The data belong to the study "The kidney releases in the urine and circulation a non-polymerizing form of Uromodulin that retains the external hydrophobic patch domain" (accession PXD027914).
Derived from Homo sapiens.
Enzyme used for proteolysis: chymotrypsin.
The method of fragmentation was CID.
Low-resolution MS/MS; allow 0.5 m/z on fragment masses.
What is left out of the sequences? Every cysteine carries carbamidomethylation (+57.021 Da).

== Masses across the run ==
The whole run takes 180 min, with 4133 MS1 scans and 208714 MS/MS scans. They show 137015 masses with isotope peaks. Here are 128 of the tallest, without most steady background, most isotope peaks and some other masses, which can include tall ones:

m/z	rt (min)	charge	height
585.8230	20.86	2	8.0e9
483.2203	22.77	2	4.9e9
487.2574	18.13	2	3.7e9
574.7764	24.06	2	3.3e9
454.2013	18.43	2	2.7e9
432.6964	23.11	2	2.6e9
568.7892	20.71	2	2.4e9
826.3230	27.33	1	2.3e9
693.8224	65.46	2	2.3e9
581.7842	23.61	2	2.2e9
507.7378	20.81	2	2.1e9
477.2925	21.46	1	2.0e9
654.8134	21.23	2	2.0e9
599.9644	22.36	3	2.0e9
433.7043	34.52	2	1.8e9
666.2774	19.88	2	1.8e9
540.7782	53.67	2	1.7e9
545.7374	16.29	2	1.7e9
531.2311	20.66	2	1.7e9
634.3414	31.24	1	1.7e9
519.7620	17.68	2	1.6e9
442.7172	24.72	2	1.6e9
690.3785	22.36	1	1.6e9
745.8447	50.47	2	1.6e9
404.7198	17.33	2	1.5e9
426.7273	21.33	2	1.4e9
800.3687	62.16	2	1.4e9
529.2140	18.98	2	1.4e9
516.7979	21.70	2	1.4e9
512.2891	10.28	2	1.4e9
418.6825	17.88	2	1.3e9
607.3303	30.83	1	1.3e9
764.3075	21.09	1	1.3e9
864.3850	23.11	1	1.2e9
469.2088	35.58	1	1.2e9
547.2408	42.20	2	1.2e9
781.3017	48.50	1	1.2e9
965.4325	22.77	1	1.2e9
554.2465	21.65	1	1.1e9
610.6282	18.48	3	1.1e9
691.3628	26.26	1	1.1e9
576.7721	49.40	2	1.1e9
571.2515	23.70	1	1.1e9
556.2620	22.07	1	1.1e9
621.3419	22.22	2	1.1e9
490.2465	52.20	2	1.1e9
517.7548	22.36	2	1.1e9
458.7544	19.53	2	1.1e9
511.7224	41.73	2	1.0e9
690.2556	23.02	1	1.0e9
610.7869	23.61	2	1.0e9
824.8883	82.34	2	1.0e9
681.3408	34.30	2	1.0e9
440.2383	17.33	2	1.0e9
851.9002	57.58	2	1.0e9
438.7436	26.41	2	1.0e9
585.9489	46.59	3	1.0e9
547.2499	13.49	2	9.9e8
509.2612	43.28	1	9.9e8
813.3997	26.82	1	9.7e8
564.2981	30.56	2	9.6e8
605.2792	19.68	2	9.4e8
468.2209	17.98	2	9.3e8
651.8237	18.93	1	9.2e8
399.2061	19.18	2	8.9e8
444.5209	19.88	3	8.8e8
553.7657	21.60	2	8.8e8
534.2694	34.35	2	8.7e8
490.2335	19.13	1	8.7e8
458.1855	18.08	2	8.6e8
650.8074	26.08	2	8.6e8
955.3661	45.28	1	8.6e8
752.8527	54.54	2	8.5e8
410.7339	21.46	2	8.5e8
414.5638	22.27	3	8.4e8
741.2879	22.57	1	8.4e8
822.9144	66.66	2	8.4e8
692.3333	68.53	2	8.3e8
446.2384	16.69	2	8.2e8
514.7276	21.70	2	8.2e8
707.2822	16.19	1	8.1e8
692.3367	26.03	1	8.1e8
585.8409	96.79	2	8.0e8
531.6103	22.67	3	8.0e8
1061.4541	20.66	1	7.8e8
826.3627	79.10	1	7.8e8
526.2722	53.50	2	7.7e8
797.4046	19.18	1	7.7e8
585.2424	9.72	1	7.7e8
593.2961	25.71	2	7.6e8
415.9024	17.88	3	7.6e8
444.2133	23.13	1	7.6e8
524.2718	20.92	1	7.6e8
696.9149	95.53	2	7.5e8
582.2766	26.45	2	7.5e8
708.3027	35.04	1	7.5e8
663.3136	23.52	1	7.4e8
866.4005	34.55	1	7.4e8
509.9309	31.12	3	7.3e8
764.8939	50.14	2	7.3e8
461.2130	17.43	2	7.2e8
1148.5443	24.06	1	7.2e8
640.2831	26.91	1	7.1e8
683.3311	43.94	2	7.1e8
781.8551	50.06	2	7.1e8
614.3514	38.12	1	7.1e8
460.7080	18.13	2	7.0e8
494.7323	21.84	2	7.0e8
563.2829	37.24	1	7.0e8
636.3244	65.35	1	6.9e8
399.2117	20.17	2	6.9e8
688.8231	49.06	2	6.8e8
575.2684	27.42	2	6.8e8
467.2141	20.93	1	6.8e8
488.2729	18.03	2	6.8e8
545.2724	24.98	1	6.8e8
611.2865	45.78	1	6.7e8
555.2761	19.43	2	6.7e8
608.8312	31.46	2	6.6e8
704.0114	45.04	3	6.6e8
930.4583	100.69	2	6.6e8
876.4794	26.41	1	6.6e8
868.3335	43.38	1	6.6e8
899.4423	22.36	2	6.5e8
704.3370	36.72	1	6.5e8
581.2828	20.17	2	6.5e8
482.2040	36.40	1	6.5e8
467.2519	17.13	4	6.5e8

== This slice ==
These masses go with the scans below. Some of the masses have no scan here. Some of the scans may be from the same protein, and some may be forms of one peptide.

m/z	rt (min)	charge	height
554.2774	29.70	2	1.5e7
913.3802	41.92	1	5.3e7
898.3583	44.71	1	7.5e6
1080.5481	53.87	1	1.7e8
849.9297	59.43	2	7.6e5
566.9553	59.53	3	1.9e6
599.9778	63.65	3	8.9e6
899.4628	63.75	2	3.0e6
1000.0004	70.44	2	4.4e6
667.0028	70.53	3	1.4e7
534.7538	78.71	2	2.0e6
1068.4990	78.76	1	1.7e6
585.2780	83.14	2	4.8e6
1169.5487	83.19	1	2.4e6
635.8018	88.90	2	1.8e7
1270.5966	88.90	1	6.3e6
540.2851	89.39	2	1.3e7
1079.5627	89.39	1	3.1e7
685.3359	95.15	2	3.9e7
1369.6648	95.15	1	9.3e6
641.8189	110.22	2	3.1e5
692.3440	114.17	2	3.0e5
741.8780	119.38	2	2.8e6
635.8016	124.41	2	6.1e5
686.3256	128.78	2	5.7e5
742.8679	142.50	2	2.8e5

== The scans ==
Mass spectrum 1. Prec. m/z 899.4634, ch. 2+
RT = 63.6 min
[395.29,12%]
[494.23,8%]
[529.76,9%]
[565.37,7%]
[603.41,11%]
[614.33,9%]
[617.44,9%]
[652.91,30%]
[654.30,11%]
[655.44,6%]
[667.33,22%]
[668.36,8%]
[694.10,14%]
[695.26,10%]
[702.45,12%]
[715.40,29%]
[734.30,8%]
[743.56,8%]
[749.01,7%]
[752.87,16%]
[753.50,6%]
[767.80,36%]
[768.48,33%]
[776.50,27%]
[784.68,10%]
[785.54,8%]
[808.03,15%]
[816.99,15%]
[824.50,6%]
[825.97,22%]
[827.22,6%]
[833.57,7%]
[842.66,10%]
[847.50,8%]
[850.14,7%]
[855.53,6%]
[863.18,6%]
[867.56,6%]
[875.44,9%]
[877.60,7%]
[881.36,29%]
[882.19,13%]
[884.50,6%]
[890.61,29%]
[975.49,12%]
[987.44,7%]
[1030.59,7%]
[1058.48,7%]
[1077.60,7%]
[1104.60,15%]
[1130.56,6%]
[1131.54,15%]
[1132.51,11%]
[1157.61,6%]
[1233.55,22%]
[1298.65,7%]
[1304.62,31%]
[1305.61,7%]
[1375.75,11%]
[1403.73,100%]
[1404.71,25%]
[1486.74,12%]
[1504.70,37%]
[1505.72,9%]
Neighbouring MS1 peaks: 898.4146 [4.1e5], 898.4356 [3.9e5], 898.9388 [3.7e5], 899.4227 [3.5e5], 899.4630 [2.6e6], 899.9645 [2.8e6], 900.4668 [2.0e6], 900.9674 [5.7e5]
Potential peptides:
- VFPRPSYQEEAVTKF: 0.99
Ions assigned:
ion	m/z
y3	395.29
y4	494.23
y5	565.37
y11	1298.65
y13(2+)	776.50
y14(2+)	850.14
b7	847.50
b8	975.49
b9	1104.60
b10	1233.55
b10(2+)	617.44
b11	1304.62
b11(2+)	652.91
b12	1403.73
b12(2+)	702.45
b13	1504.70
b13(2+)	752.87
b14(2+)	816.99
b6-17	667.33
b13-18	1486.74
precursor-18(2+)	890.61
b6-17+i	668.36
b11+i	1305.61
b12+i	1404.71
b13+i	1505.72

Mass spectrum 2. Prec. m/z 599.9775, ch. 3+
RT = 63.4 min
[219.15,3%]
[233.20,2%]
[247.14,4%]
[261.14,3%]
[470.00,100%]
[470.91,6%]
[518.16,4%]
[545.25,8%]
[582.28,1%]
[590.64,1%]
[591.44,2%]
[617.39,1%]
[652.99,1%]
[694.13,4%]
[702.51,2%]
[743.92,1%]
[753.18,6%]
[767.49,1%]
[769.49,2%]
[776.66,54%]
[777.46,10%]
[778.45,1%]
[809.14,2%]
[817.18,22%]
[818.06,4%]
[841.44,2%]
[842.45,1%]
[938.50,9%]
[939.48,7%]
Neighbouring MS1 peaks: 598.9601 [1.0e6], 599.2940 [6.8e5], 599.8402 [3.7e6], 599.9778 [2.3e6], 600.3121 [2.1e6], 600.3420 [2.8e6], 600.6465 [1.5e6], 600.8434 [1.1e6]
The same neutral mass as scan 1, at another charge and at about the same time. Shared peaks include scan 1's b13(2+), b14(2+) and y13(2+).
Potential peptides:
- VFPRPSYQEEAVTKF: 0.99
Ions assigned:
ion	m/z
y13(2+)	776.66
y13(3+)	518.16
b2	247.14
b13(2+)	753.18
b14(2+)	817.18
b14(3+)	545.25
a2	219.15

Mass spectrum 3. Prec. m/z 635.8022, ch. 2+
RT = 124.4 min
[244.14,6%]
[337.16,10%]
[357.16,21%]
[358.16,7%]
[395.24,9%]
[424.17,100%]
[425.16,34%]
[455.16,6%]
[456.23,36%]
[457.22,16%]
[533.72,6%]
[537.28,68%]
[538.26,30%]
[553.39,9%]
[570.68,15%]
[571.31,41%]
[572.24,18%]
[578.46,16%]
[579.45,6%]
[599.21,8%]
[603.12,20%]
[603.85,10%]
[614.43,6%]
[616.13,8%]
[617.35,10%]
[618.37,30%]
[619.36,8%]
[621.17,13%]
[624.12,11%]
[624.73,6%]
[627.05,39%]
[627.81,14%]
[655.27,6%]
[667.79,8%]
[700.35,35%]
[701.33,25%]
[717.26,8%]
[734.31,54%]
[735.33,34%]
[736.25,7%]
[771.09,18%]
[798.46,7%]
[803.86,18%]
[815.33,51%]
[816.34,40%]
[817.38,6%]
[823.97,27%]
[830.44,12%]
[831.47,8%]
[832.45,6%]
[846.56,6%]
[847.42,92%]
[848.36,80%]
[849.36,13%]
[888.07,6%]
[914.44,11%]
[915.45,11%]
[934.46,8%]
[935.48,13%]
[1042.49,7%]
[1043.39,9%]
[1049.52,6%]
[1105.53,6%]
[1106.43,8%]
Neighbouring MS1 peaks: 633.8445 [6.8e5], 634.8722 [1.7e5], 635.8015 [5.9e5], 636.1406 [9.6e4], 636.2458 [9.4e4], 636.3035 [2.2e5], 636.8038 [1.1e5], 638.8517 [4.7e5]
Potential peptides:
- NEIVDYISGGGF: 0.99
Ions assigned:
ion	m/z
y4	337.16
y5	424.17
y6	537.28
y7	700.35
y8	815.33
y9	914.44
b2	244.14
b3	357.16
b4	456.23
b5	571.31
b6	734.31
b7	847.42
b8	934.46
b11	1105.53
b6-17	717.26
b7-17	830.44
precursor-18(2+)	627.05
b3+i	358.16
y5+i	425.16
y6+i	538.26
b5+i	572.24
b6+i	735.33
b7-17+i	831.47

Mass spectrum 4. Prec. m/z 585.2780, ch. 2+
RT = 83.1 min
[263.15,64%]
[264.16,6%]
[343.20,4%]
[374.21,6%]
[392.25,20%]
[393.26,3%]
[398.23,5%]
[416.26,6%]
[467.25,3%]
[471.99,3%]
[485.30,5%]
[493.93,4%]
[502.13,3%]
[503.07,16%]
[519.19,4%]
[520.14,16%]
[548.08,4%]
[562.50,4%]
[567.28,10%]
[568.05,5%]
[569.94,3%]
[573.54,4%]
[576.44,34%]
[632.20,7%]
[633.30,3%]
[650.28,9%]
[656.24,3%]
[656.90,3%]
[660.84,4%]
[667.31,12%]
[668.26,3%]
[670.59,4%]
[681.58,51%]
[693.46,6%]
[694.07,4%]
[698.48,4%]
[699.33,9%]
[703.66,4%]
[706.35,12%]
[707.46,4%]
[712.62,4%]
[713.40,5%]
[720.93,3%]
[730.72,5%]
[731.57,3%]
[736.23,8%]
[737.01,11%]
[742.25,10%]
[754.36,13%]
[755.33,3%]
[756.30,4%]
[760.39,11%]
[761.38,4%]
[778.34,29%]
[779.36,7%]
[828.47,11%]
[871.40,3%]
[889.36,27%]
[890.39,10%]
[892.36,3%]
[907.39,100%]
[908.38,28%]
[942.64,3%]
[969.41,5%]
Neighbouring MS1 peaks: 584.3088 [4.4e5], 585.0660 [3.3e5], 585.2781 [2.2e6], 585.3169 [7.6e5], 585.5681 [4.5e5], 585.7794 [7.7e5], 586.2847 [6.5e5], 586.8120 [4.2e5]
Potential peptides:
- TVGGTSFQEPF: 0.99
Ions assigned:
ion	m/z
y2	263.15
y3	392.25
y4	520.14
y5	667.31
y6	754.36
y9	969.41
b5	416.26
b7	650.28
b8	778.34
b9	907.39
y3-18	374.21
y6-18	736.23
b5-18	398.23
b6-18	485.30
b7-18	632.20
b8-18	760.39
b9-18	889.36
precursor-18(2+)	576.44
y3+i	393.26
b7-18+i	633.30
y5+i	668.26
y6+i	755.33
b8+i	779.36
b9+i	908.38

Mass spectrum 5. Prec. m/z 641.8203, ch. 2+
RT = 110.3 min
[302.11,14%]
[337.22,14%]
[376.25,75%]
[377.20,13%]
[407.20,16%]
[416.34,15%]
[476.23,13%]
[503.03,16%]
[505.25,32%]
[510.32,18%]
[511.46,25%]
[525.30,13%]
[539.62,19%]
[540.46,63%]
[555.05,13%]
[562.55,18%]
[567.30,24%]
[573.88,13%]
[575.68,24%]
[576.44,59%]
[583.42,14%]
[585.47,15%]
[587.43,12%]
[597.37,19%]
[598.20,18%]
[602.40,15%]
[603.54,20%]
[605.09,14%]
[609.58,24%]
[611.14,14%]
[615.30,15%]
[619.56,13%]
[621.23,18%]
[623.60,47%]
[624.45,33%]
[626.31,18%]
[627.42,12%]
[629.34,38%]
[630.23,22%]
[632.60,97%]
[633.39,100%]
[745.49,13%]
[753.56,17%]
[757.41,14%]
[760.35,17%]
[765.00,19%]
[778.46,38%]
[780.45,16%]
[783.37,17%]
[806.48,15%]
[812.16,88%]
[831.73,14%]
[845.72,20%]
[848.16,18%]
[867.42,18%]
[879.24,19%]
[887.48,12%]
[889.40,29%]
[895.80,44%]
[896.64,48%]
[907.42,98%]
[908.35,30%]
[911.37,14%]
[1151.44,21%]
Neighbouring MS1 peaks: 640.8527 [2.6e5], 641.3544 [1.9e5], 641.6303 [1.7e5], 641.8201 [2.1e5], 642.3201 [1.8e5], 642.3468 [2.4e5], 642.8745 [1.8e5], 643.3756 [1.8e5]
Against scan 4, the neutral mass is about 113.08 Da heavier. The peaks in common include scan 4's b5, b8 and b9. Shifted by that mass: that scan's y2 to 376.25 (y3 here), y3 to 505.25 (y4 here), y4 to 633.39 (y5 here), y5 to 780.45 (y6 here), y6 to 867.42 (y7 here).
Potential peptides:
- TVGGTSFQEPFL: 0.99
Ions assigned:
ion	m/z
y3	376.25
y4	505.25
y5	633.39
y6	780.45
y7	867.42
b5	416.34
b8	778.46
b9	907.42
y5-18	615.30
b8-18	760.35
b9-18	889.40
precursor-18(2+)	632.60
y3+i	377.20
b9+i	908.35

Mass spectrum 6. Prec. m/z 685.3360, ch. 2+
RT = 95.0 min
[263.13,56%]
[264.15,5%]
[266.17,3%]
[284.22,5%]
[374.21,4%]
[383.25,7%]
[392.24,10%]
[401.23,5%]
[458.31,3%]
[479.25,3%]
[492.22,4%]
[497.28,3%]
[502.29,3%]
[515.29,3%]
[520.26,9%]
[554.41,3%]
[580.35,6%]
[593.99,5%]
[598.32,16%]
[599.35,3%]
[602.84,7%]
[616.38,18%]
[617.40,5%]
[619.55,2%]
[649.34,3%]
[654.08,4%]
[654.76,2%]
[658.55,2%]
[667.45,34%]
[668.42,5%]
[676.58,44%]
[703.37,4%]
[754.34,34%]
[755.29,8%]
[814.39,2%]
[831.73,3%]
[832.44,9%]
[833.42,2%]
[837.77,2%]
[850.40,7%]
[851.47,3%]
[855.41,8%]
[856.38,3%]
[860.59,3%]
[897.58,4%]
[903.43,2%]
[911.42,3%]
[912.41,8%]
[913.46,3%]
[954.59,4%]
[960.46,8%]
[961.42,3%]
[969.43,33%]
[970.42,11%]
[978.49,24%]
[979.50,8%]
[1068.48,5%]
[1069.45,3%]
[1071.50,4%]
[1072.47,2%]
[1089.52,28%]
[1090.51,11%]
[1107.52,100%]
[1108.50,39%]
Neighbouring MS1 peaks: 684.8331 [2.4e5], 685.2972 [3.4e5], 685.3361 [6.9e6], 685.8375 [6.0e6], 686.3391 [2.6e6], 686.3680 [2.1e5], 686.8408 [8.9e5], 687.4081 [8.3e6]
Relative to scan 4, this peptide measures about 200.12 Da heavier. Shared peaks include scan 4's y2, y3, y4, y5, y6 and y9. Shifted by that mass: scan 4's b5 to 616.38 (b7 here), b7 to 850.40 (b9 here), b8 to 978.49 (b10 here), b9 to 1107.52 (b11 here).
Potential peptides:
- VTTVGGTSFQEPF: 0.99
Ions assigned:
ion	m/z
y2	263.13
y3	392.24
y4	520.26
y5	667.45
y6	754.34
y7	855.41
y8	912.41
y9	969.43
y10	1068.48
b4	401.23
b5	458.31
b6	515.29
b7	616.38
b8	703.37
b9	850.40
b10	978.49
b11	1107.52
y3-18	374.21
y4-18	502.29
y5-18	649.34
b3-18	284.22
b4-18	383.25
b6-18	497.28
b7-18	598.32
b9-18	832.44
b10-18	960.46
b11-18	1089.52
precursor-18(2+)	676.58
b7-18+i	599.35
b7+i	617.40
y5+i	668.42
y6+i	755.29
b9-18+i	833.42
b9+i	851.47
y7+i	856.38
y8+i	913.46
y9+i	970.42
b10+i	979.50
y10+i	1069.45
b11+i	1108.50

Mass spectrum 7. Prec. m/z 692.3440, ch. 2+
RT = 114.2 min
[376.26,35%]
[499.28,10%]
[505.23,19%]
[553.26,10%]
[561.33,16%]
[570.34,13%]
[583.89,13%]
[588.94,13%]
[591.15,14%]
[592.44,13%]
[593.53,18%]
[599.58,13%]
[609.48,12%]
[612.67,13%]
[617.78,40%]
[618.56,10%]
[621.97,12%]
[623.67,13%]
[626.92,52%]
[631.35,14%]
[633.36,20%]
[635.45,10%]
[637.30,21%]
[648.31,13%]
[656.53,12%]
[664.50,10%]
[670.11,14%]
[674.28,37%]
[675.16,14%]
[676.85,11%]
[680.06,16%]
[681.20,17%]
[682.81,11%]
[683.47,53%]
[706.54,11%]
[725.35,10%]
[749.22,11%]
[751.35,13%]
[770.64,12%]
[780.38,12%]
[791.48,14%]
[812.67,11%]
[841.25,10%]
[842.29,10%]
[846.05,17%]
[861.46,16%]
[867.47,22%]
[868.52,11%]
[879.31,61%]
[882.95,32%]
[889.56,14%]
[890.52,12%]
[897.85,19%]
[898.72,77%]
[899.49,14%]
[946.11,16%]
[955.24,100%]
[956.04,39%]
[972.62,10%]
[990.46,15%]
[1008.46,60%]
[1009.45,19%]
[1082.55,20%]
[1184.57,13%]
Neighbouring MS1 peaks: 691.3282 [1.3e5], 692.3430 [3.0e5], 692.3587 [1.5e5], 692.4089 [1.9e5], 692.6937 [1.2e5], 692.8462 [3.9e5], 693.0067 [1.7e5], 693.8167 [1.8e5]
Relative to scan 5, this peptide measures about 101.05 Da heavier. Recurring here: that scan's y3, y4, y5, y6 and y7. Moved by the same mass: that scan's b8 to 879.31 (b9 here), b9 to 1008.46 (b10 here).
Potential peptides:
- TTVGGTSFQEPFL: 0.99
Ions assigned:
ion	m/z
y3	376.26
y4	505.23
y5	633.36
y6	780.38
y7	867.47
y10	1082.55
b8	751.35
b9	879.31
b10	1008.46
b6-18	499.28
b9-18	861.46
b10-18	990.46
precursor-18(2+)	683.47
y7+i	868.52
b10+i	1009.45

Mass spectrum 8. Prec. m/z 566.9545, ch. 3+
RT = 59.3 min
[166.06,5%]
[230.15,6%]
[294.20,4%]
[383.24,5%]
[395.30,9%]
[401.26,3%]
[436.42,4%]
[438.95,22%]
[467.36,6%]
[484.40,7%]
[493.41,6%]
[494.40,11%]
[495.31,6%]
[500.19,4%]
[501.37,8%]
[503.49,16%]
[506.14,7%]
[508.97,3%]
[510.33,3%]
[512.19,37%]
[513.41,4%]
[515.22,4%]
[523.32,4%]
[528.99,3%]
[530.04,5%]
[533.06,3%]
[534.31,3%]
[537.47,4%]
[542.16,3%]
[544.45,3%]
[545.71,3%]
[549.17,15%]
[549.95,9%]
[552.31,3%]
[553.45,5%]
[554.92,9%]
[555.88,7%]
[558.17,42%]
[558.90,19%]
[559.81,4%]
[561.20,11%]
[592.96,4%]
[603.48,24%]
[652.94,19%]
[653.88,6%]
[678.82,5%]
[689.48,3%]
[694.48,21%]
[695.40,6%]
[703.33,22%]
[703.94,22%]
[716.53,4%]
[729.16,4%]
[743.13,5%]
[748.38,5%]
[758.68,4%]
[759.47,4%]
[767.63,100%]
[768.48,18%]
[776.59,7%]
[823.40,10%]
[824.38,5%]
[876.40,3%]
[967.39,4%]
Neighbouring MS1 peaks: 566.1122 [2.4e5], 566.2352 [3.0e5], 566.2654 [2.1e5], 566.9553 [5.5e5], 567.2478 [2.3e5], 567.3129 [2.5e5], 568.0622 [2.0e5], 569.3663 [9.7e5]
Against scan 2, the neutral mass is about 99.07 Da lighter. Recurring here: that scan's y13(2+). Moved by the same mass, divided by the ion's charge: that scan's b13(2+) to 703.33 (b12(2+) here), b14(2+) to 767.63 (b13(2+) here), b14(3+) to 512.19 (b13(3+) here).
Potential peptides:
- FPRPSYQEEAVTKF: 0.99
Ions assigned:
ion	m/z
y1	166.06
y2	294.20
y3	395.30
y4	494.40
y6	694.48
y7	823.40
y9(2+)	558.17
y13(2+)	776.59
b3	401.26
b6	748.38
b7	876.40
b7(2+)	438.95
b8(2+)	503.49
b10(2+)	603.48
b11(2+)	652.94
b12(2+)	703.33
b13(2+)	767.63
b13(3+)	512.19
b3-18	383.24
b9-18(2+)	558.90
precursor-18(3+)	561.20
y6+i	695.40
y7+i	824.38

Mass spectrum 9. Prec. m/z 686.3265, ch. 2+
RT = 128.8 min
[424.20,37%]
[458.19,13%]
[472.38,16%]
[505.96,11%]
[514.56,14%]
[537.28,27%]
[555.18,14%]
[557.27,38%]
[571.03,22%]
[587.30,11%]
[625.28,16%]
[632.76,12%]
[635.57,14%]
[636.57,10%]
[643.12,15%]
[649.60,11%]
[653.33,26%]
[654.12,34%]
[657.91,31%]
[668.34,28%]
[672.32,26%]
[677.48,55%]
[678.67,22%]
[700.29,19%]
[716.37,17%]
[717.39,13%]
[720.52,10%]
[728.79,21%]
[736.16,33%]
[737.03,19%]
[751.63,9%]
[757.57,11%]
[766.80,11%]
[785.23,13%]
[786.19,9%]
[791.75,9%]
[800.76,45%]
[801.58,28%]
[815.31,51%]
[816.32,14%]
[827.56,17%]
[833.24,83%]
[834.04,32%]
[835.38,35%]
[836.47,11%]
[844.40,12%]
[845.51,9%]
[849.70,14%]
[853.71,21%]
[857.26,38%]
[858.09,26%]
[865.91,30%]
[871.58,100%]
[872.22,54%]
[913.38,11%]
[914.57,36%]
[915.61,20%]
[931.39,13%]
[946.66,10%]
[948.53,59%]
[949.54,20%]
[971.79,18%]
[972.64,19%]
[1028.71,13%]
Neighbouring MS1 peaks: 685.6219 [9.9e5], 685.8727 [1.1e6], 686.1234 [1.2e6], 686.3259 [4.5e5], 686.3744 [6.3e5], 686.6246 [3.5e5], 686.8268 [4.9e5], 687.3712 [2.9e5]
Relative to scan 3, this peptide measures about 101.05 Da heavier. The peaks in common include scan 3's y5, y6, y7, y8 and y9. Shifted by that mass: that scan's b3 to 458.19 (b4 here), b4 to 557.27 (b5 here), b5 to 672.32 (b6 here), b6 to 835.38 (b7 here), b7 to 948.53 (b8 here).
Potential peptides:
- TNEIVDYISGGGF: 0.90
Ions assigned:
ion	m/z
y5	424.20
y6	537.28
y7	700.29
y8	815.31
y9	914.57
b4	458.19
b5	557.27
b6	672.32
b7	835.38
b8	948.53
precursor-18(2+)	677.48
y8+i	816.32
b7+i	836.47
y9+i	915.61
b8+i	949.54

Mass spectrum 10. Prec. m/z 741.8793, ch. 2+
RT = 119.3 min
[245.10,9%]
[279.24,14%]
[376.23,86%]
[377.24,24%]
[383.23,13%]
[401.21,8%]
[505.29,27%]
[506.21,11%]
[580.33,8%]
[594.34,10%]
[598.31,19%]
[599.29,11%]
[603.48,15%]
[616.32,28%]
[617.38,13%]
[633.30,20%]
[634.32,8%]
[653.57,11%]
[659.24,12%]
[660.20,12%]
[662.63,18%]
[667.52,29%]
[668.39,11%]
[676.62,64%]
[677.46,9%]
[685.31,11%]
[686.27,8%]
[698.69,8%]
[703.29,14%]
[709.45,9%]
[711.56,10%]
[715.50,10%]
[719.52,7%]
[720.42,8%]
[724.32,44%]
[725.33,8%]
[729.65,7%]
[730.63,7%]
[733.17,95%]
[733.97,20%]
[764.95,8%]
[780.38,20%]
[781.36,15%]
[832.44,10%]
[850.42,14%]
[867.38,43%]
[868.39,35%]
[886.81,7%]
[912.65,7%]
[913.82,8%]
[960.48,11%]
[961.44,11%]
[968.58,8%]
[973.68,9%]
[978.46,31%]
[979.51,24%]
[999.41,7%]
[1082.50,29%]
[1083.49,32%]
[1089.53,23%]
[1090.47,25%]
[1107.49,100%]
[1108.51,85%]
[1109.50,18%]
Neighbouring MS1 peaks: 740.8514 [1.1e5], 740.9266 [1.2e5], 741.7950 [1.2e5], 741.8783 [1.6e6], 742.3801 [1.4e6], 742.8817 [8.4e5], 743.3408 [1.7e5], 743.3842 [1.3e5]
Compared with scan 7, this peptide measures about 99.07 Da heavier. Shared peaks include scan 7's y3, y4, y5, y6, y7 and y10. Moved by the same mass: that scan's b8 to 850.42 (b9 here), b9 to 978.46 (b10 here), b10 to 1107.49 (b11 here).
Potential peptides:
- VTTVGGTSFQEPFL: 0.99
Ions assigned:
ion	m/z
y2	279.24
y3	376.23
y4	505.29
y5	633.30
y6	780.38
y7	867.38
y8	968.58
y10	1082.50
b4	401.21
b7	616.32
b8	703.29
b9	850.42
b10	978.46
b11	1107.49
b4-18	383.23
b7-18	598.31
b8-18	685.31
b9-18	832.44
b10-18	960.48
b10-17	961.44
b11-18	1089.53
b11-17	1090.47
precursor-18(2+)	733.17
y3+i	377.24
y4+i	506.21
b7+i	617.38
y5+i	634.32
b10+i	979.51
b11+i	1108.51

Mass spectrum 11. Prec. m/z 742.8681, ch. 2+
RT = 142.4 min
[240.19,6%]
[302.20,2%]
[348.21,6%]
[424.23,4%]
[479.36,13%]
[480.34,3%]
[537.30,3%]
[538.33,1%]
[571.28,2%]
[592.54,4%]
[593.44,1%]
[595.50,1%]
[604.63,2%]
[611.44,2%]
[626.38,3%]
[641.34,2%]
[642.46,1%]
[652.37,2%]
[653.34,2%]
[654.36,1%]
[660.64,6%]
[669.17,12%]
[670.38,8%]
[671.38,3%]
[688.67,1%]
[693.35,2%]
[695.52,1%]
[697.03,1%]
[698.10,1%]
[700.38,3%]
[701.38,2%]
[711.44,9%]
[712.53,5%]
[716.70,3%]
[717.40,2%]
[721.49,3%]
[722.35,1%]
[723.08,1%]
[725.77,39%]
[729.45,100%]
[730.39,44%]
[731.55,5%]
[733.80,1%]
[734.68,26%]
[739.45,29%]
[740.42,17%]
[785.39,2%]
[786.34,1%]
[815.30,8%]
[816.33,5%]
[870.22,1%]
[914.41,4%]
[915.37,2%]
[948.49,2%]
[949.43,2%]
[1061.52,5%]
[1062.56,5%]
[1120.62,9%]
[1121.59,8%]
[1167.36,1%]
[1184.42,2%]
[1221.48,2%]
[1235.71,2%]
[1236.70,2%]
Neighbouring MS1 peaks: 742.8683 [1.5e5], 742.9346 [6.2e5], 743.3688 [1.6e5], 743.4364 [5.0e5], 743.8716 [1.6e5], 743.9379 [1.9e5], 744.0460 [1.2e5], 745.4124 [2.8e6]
Against scan 9, the neutral mass is about 113.08 Da heavier. The peaks in common include that scan's y5, y6, y7, y8 and y9. Shifted by that mass: that scan's b4 to 571.28 (b5 here), b5 to 670.38 (b6 here), b6 to 785.39 (b7 here), b7 to 948.49 (b8 here), b8 to 1061.52 (b9 here).
Potential peptides:
- ITNEIVDYISGGGF: 0.90
Ions assigned:
ion	m/z
y5	424.23
y6	537.30
y7	700.38
y8	815.30
y9	914.41
b5	571.28
b6	670.38
b7	785.39
b8	948.49
b9	1061.52
a10	1120.62
precursor-17(2+)	734.68
y6+i	538.33
b6+i	671.38
b7+i	786.34
y8+i	816.33
y9+i	915.37
b8+i	949.43

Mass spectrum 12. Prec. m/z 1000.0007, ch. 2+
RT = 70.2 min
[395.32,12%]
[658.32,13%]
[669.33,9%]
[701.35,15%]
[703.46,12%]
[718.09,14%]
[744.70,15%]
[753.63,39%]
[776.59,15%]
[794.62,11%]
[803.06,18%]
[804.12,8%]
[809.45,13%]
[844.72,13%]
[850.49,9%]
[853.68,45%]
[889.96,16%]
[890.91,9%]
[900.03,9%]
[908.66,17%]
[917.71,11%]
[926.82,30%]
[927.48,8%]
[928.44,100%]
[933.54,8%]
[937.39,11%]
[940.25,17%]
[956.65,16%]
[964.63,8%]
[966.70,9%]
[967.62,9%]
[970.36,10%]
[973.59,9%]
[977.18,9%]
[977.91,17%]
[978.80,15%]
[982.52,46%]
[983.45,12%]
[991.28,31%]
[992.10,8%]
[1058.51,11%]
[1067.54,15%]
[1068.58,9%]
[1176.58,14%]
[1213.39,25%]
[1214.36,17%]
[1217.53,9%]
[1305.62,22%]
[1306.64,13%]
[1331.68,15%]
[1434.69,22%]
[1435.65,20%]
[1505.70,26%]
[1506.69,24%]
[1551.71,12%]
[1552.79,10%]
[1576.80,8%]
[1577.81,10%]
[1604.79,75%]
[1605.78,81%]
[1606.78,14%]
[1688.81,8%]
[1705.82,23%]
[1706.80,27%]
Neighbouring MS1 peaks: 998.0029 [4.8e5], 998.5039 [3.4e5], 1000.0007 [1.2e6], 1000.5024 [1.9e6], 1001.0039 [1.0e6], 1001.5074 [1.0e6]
Relative to scan 1, the neutral mass is about 201.07 Da heavier. Recurring here: that scan's y3 and y13(2+). Shifted by that mass, divided by the ion's charge: that scan's b8 to 1176.58 (b10 here), b9 to 1305.62 (b11 here), b10 to 1434.69 (b12 here), b11 to 1505.70 (b13 here), b11(2+) to 753.63 (b13(2+) here).
Potential peptides:
- SNVFPRPSYQEEAVTKF: 0.99
Ions assigned:
ion	m/z
y3	395.32
y13	1551.71
y13(2+)	776.59
y16(2+)	956.65
b6	701.35
b10	1176.58
b11	1305.62
b12	1434.69
b13	1505.70
b13(2+)	753.63
b14	1604.79
b14(2+)	803.06
b15	1705.82
b15(2+)	853.68
b15-17	1688.81
a14	1576.80
precursor-18(2+)	991.28
b11+i	1306.64
b12+i	1435.65
b13+i	1506.69
y13+i	1552.79
b14+i	1605.78
b15+i	1706.80

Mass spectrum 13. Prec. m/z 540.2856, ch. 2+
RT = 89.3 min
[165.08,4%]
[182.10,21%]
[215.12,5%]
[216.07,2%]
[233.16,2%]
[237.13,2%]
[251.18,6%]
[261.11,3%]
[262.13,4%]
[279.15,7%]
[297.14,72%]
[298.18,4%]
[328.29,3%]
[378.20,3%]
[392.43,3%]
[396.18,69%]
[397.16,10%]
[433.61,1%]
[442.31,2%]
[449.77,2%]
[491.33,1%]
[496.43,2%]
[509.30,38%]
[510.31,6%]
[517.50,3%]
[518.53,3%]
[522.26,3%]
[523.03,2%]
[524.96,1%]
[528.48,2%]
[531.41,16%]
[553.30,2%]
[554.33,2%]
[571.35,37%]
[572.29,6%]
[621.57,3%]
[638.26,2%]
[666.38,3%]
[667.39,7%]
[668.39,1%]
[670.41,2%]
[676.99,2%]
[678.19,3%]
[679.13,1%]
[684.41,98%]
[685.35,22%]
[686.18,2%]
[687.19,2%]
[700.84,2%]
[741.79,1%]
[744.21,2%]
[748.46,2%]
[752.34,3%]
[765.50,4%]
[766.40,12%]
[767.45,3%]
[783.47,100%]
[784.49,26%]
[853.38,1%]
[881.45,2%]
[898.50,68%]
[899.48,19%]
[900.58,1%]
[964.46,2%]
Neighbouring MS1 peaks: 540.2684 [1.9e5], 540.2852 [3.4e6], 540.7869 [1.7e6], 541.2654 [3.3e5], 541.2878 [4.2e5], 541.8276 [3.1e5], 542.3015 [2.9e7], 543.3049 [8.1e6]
Potential peptides:
- LITNEIVDY: 0.99
Ions assigned:
ion	m/z
y1	182.10
y2	297.14
y3	396.18
y4	509.30
y5	638.26
y6	752.34
b3	328.29
b4	442.31
b5	571.35
b6	684.41
b7	783.47
b8	898.50
y1-17	165.08
y2-18	279.15
y3-18	378.20
b5-18	553.30
b5-17	554.33
b6-18	666.38
b6-17	667.39
b7-18	765.50
b7-17	766.40
b8-17	881.45
precursor-18(2+)	531.41
y3+i	397.16
y4+i	510.31
b5+i	572.29
b6-17+i	668.39
b6+i	685.35
b7-17+i	767.45
b7+i	784.49
b8+i	899.48

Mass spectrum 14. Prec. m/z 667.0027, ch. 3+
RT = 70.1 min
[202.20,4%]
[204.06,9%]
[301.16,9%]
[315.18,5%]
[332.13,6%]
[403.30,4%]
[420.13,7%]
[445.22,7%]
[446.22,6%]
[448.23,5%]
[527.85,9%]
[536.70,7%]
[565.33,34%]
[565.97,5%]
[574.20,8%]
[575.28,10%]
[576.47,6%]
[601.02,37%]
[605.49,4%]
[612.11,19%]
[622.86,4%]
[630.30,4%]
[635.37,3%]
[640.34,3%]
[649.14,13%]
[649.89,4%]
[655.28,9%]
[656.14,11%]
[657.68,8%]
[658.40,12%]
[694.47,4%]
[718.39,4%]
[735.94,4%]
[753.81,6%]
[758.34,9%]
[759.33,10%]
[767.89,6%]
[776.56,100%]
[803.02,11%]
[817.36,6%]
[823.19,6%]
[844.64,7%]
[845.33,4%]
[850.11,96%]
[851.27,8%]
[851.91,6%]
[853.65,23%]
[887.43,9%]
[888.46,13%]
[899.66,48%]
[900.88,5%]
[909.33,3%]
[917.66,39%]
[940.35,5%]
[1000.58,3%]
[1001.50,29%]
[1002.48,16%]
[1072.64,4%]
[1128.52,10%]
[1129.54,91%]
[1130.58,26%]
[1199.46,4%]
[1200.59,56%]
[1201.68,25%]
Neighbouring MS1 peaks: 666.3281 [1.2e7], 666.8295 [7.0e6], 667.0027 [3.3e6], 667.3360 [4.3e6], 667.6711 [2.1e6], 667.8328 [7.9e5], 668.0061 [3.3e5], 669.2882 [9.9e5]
The same neutral mass as scan 12, in a different charge state and at about the same time. The peaks in common include that scan's b14(2+), b15(2+) and y13(2+).
Potential peptides:
- SNVFPRPSYQEEAVTKF: 0.99
Ions assigned:
ion	m/z
y5	565.33
y6	694.47
y10(2+)	601.02
y13(2+)	776.56
y14(2+)	850.11
y15(2+)	899.66
b2	202.20
b3	301.16
b4	448.23
b14(2+)	803.02
b15(2+)	853.65
b16(2+)	917.66
b16(3+)	612.11

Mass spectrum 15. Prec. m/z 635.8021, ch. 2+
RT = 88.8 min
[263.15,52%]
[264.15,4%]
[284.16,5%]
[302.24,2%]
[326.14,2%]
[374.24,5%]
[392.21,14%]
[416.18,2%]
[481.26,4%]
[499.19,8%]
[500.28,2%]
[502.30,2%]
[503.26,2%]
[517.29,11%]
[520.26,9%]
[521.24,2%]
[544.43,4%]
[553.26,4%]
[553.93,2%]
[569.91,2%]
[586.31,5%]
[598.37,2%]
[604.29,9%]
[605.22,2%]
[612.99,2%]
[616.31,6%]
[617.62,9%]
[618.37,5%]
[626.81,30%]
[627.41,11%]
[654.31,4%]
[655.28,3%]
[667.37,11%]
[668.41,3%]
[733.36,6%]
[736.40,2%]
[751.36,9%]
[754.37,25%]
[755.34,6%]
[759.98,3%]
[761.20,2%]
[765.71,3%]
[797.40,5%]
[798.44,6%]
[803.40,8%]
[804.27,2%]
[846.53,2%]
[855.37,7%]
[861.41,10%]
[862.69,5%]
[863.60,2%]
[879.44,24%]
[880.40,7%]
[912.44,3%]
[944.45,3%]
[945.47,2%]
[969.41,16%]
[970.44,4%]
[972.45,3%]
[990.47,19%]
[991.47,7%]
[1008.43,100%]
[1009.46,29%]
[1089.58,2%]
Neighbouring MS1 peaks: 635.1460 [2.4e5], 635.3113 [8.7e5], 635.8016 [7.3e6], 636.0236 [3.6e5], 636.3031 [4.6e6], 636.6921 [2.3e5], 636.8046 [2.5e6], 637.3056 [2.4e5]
Compared with scan 6, the neutral mass is about 99.07 Da lighter. Recurring here: that scan's y2, y3, y4, y5, y6, y7, y8 and y9. Shifted by that mass: scan 6's b6 to 416.18 (b5 here), b7 to 517.29 (b6 here), b8 to 604.29 (b7 here), b9 to 751.36 (b8 here), b10 to 879.44 (b9 here).
Potential peptides:
- TTVGGTSFQEPF: 0.99
Ions assigned:
ion	m/z
y2	263.15
y3	392.21
y4	520.26
y5	667.37
y6	754.37
y7	855.37
y8	912.44
y9	969.41
b5	416.18
b6	517.29
b7	604.29
b8	751.36
b9	879.44
b10	1008.43
y3-18	374.24
y4-17	503.26
b3-18	284.16
b6-18	499.19
b7-18	586.31
b8-18	733.36
b9-18	861.41
b10-18	990.47
precursor-18(2+)	626.81
y4+i	521.24
b7+i	605.22
y5+i	668.41
y6+i	755.34
b9+i	880.40
y9+i	970.44
b10+i	1009.46

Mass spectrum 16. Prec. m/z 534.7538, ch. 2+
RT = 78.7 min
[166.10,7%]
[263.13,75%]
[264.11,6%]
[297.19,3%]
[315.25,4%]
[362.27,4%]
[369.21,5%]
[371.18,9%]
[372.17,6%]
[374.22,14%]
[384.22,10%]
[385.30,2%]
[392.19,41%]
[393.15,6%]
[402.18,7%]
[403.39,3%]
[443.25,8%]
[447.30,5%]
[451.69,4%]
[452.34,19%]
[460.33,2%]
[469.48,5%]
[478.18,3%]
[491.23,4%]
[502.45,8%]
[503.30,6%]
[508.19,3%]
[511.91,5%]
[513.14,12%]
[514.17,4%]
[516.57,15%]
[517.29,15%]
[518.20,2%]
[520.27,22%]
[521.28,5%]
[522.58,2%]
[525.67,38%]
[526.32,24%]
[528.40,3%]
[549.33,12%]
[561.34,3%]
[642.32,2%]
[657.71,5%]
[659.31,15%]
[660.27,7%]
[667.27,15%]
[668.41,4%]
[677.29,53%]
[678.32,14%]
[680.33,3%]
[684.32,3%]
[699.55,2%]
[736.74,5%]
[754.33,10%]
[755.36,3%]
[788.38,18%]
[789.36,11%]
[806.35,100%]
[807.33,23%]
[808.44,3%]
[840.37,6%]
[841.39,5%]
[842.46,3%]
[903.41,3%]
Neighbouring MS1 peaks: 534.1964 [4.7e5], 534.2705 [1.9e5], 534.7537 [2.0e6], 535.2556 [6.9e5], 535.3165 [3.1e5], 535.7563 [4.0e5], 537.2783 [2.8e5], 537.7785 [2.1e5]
Against scan 4, this peptide measures about 101.05 Da lighter. The peaks in common include that scan's y2, y3, y4, y5 and y6. Moved by the same mass: that scan's b5 to 315.25 (b4 here), b7 to 549.33 (b6 here), b8 to 677.29 (b7 here), b9 to 806.35 (b8 here).
Potential peptides:
- VGGTSFQEPF: 0.99
Ions assigned:
ion	m/z
y1	166.10
y2	263.13
y3	392.19
y4	520.27
y5	667.27
y6	754.33
b4	315.25
b5	402.18
b6	549.33
b7	677.29
b8	806.35
b9	903.41
b4-18	297.19
b5-18	384.22
b7-18	659.31
b8-18	788.38
a5 or y3-18	374.22
precursor-18(2+)	525.67
b5-18+i	385.30
y3+i	393.15
y5+i	668.41
b7+i	678.32
y6+i	755.36
b8+i	807.33

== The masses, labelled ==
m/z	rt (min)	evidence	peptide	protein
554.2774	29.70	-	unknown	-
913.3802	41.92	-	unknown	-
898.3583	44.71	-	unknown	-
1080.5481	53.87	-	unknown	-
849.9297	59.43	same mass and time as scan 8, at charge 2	FPRPSYQEEAVTKF	TPP1
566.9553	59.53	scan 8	FPRPSYQEEAVTKF	TPP1
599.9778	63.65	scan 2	VFPRPSYQEEAVTKF	TPP1
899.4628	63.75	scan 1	VFPRPSYQEEAVTKF	TPP1
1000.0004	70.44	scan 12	SNVFPRPSYQEEAVTKF	TPP1
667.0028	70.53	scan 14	SNVFPRPSYQEEAVTKF	TPP1
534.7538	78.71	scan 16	VGGTSFQEPF	TPP1
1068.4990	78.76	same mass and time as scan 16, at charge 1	VGGTSFQEPF	TPP1
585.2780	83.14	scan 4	TVGGTSFQEPF	TPP1
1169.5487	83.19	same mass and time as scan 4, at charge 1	TVGGTSFQEPF	TPP1
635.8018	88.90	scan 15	TTVGGTSFQEPF	TPP1
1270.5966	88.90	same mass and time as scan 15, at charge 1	TTVGGTSFQEPF	TPP1
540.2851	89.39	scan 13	LITNEIVDY	TPP1
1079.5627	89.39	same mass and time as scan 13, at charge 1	LITNEIVDY	TPP1
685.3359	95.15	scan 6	VTTVGGTSFQEPF	TPP1
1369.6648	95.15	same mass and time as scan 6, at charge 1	VTTVGGTSFQEPF	TPP1
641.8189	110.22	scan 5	TVGGTSFQEPFL	TPP1
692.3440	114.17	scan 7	TTVGGTSFQEPFL	TPP1
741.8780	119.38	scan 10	VTTVGGTSFQEPFL	TPP1
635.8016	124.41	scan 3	NEIVDYISGGGF	TPP1
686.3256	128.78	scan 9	TNEIVDYISGGGF	TPP1
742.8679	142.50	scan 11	ITNEIVDYISGGGF	TPP1

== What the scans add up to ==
- Scans 1, 2, 3, 4, 5, 6, 7, 8, 9, 10, 11, 12, 13, 14, 15 and 16: 14 peptides of Tripeptidyl-peptidase 1 (TPP1, O14773). These scans cover residues 385-429 of its 563 residues.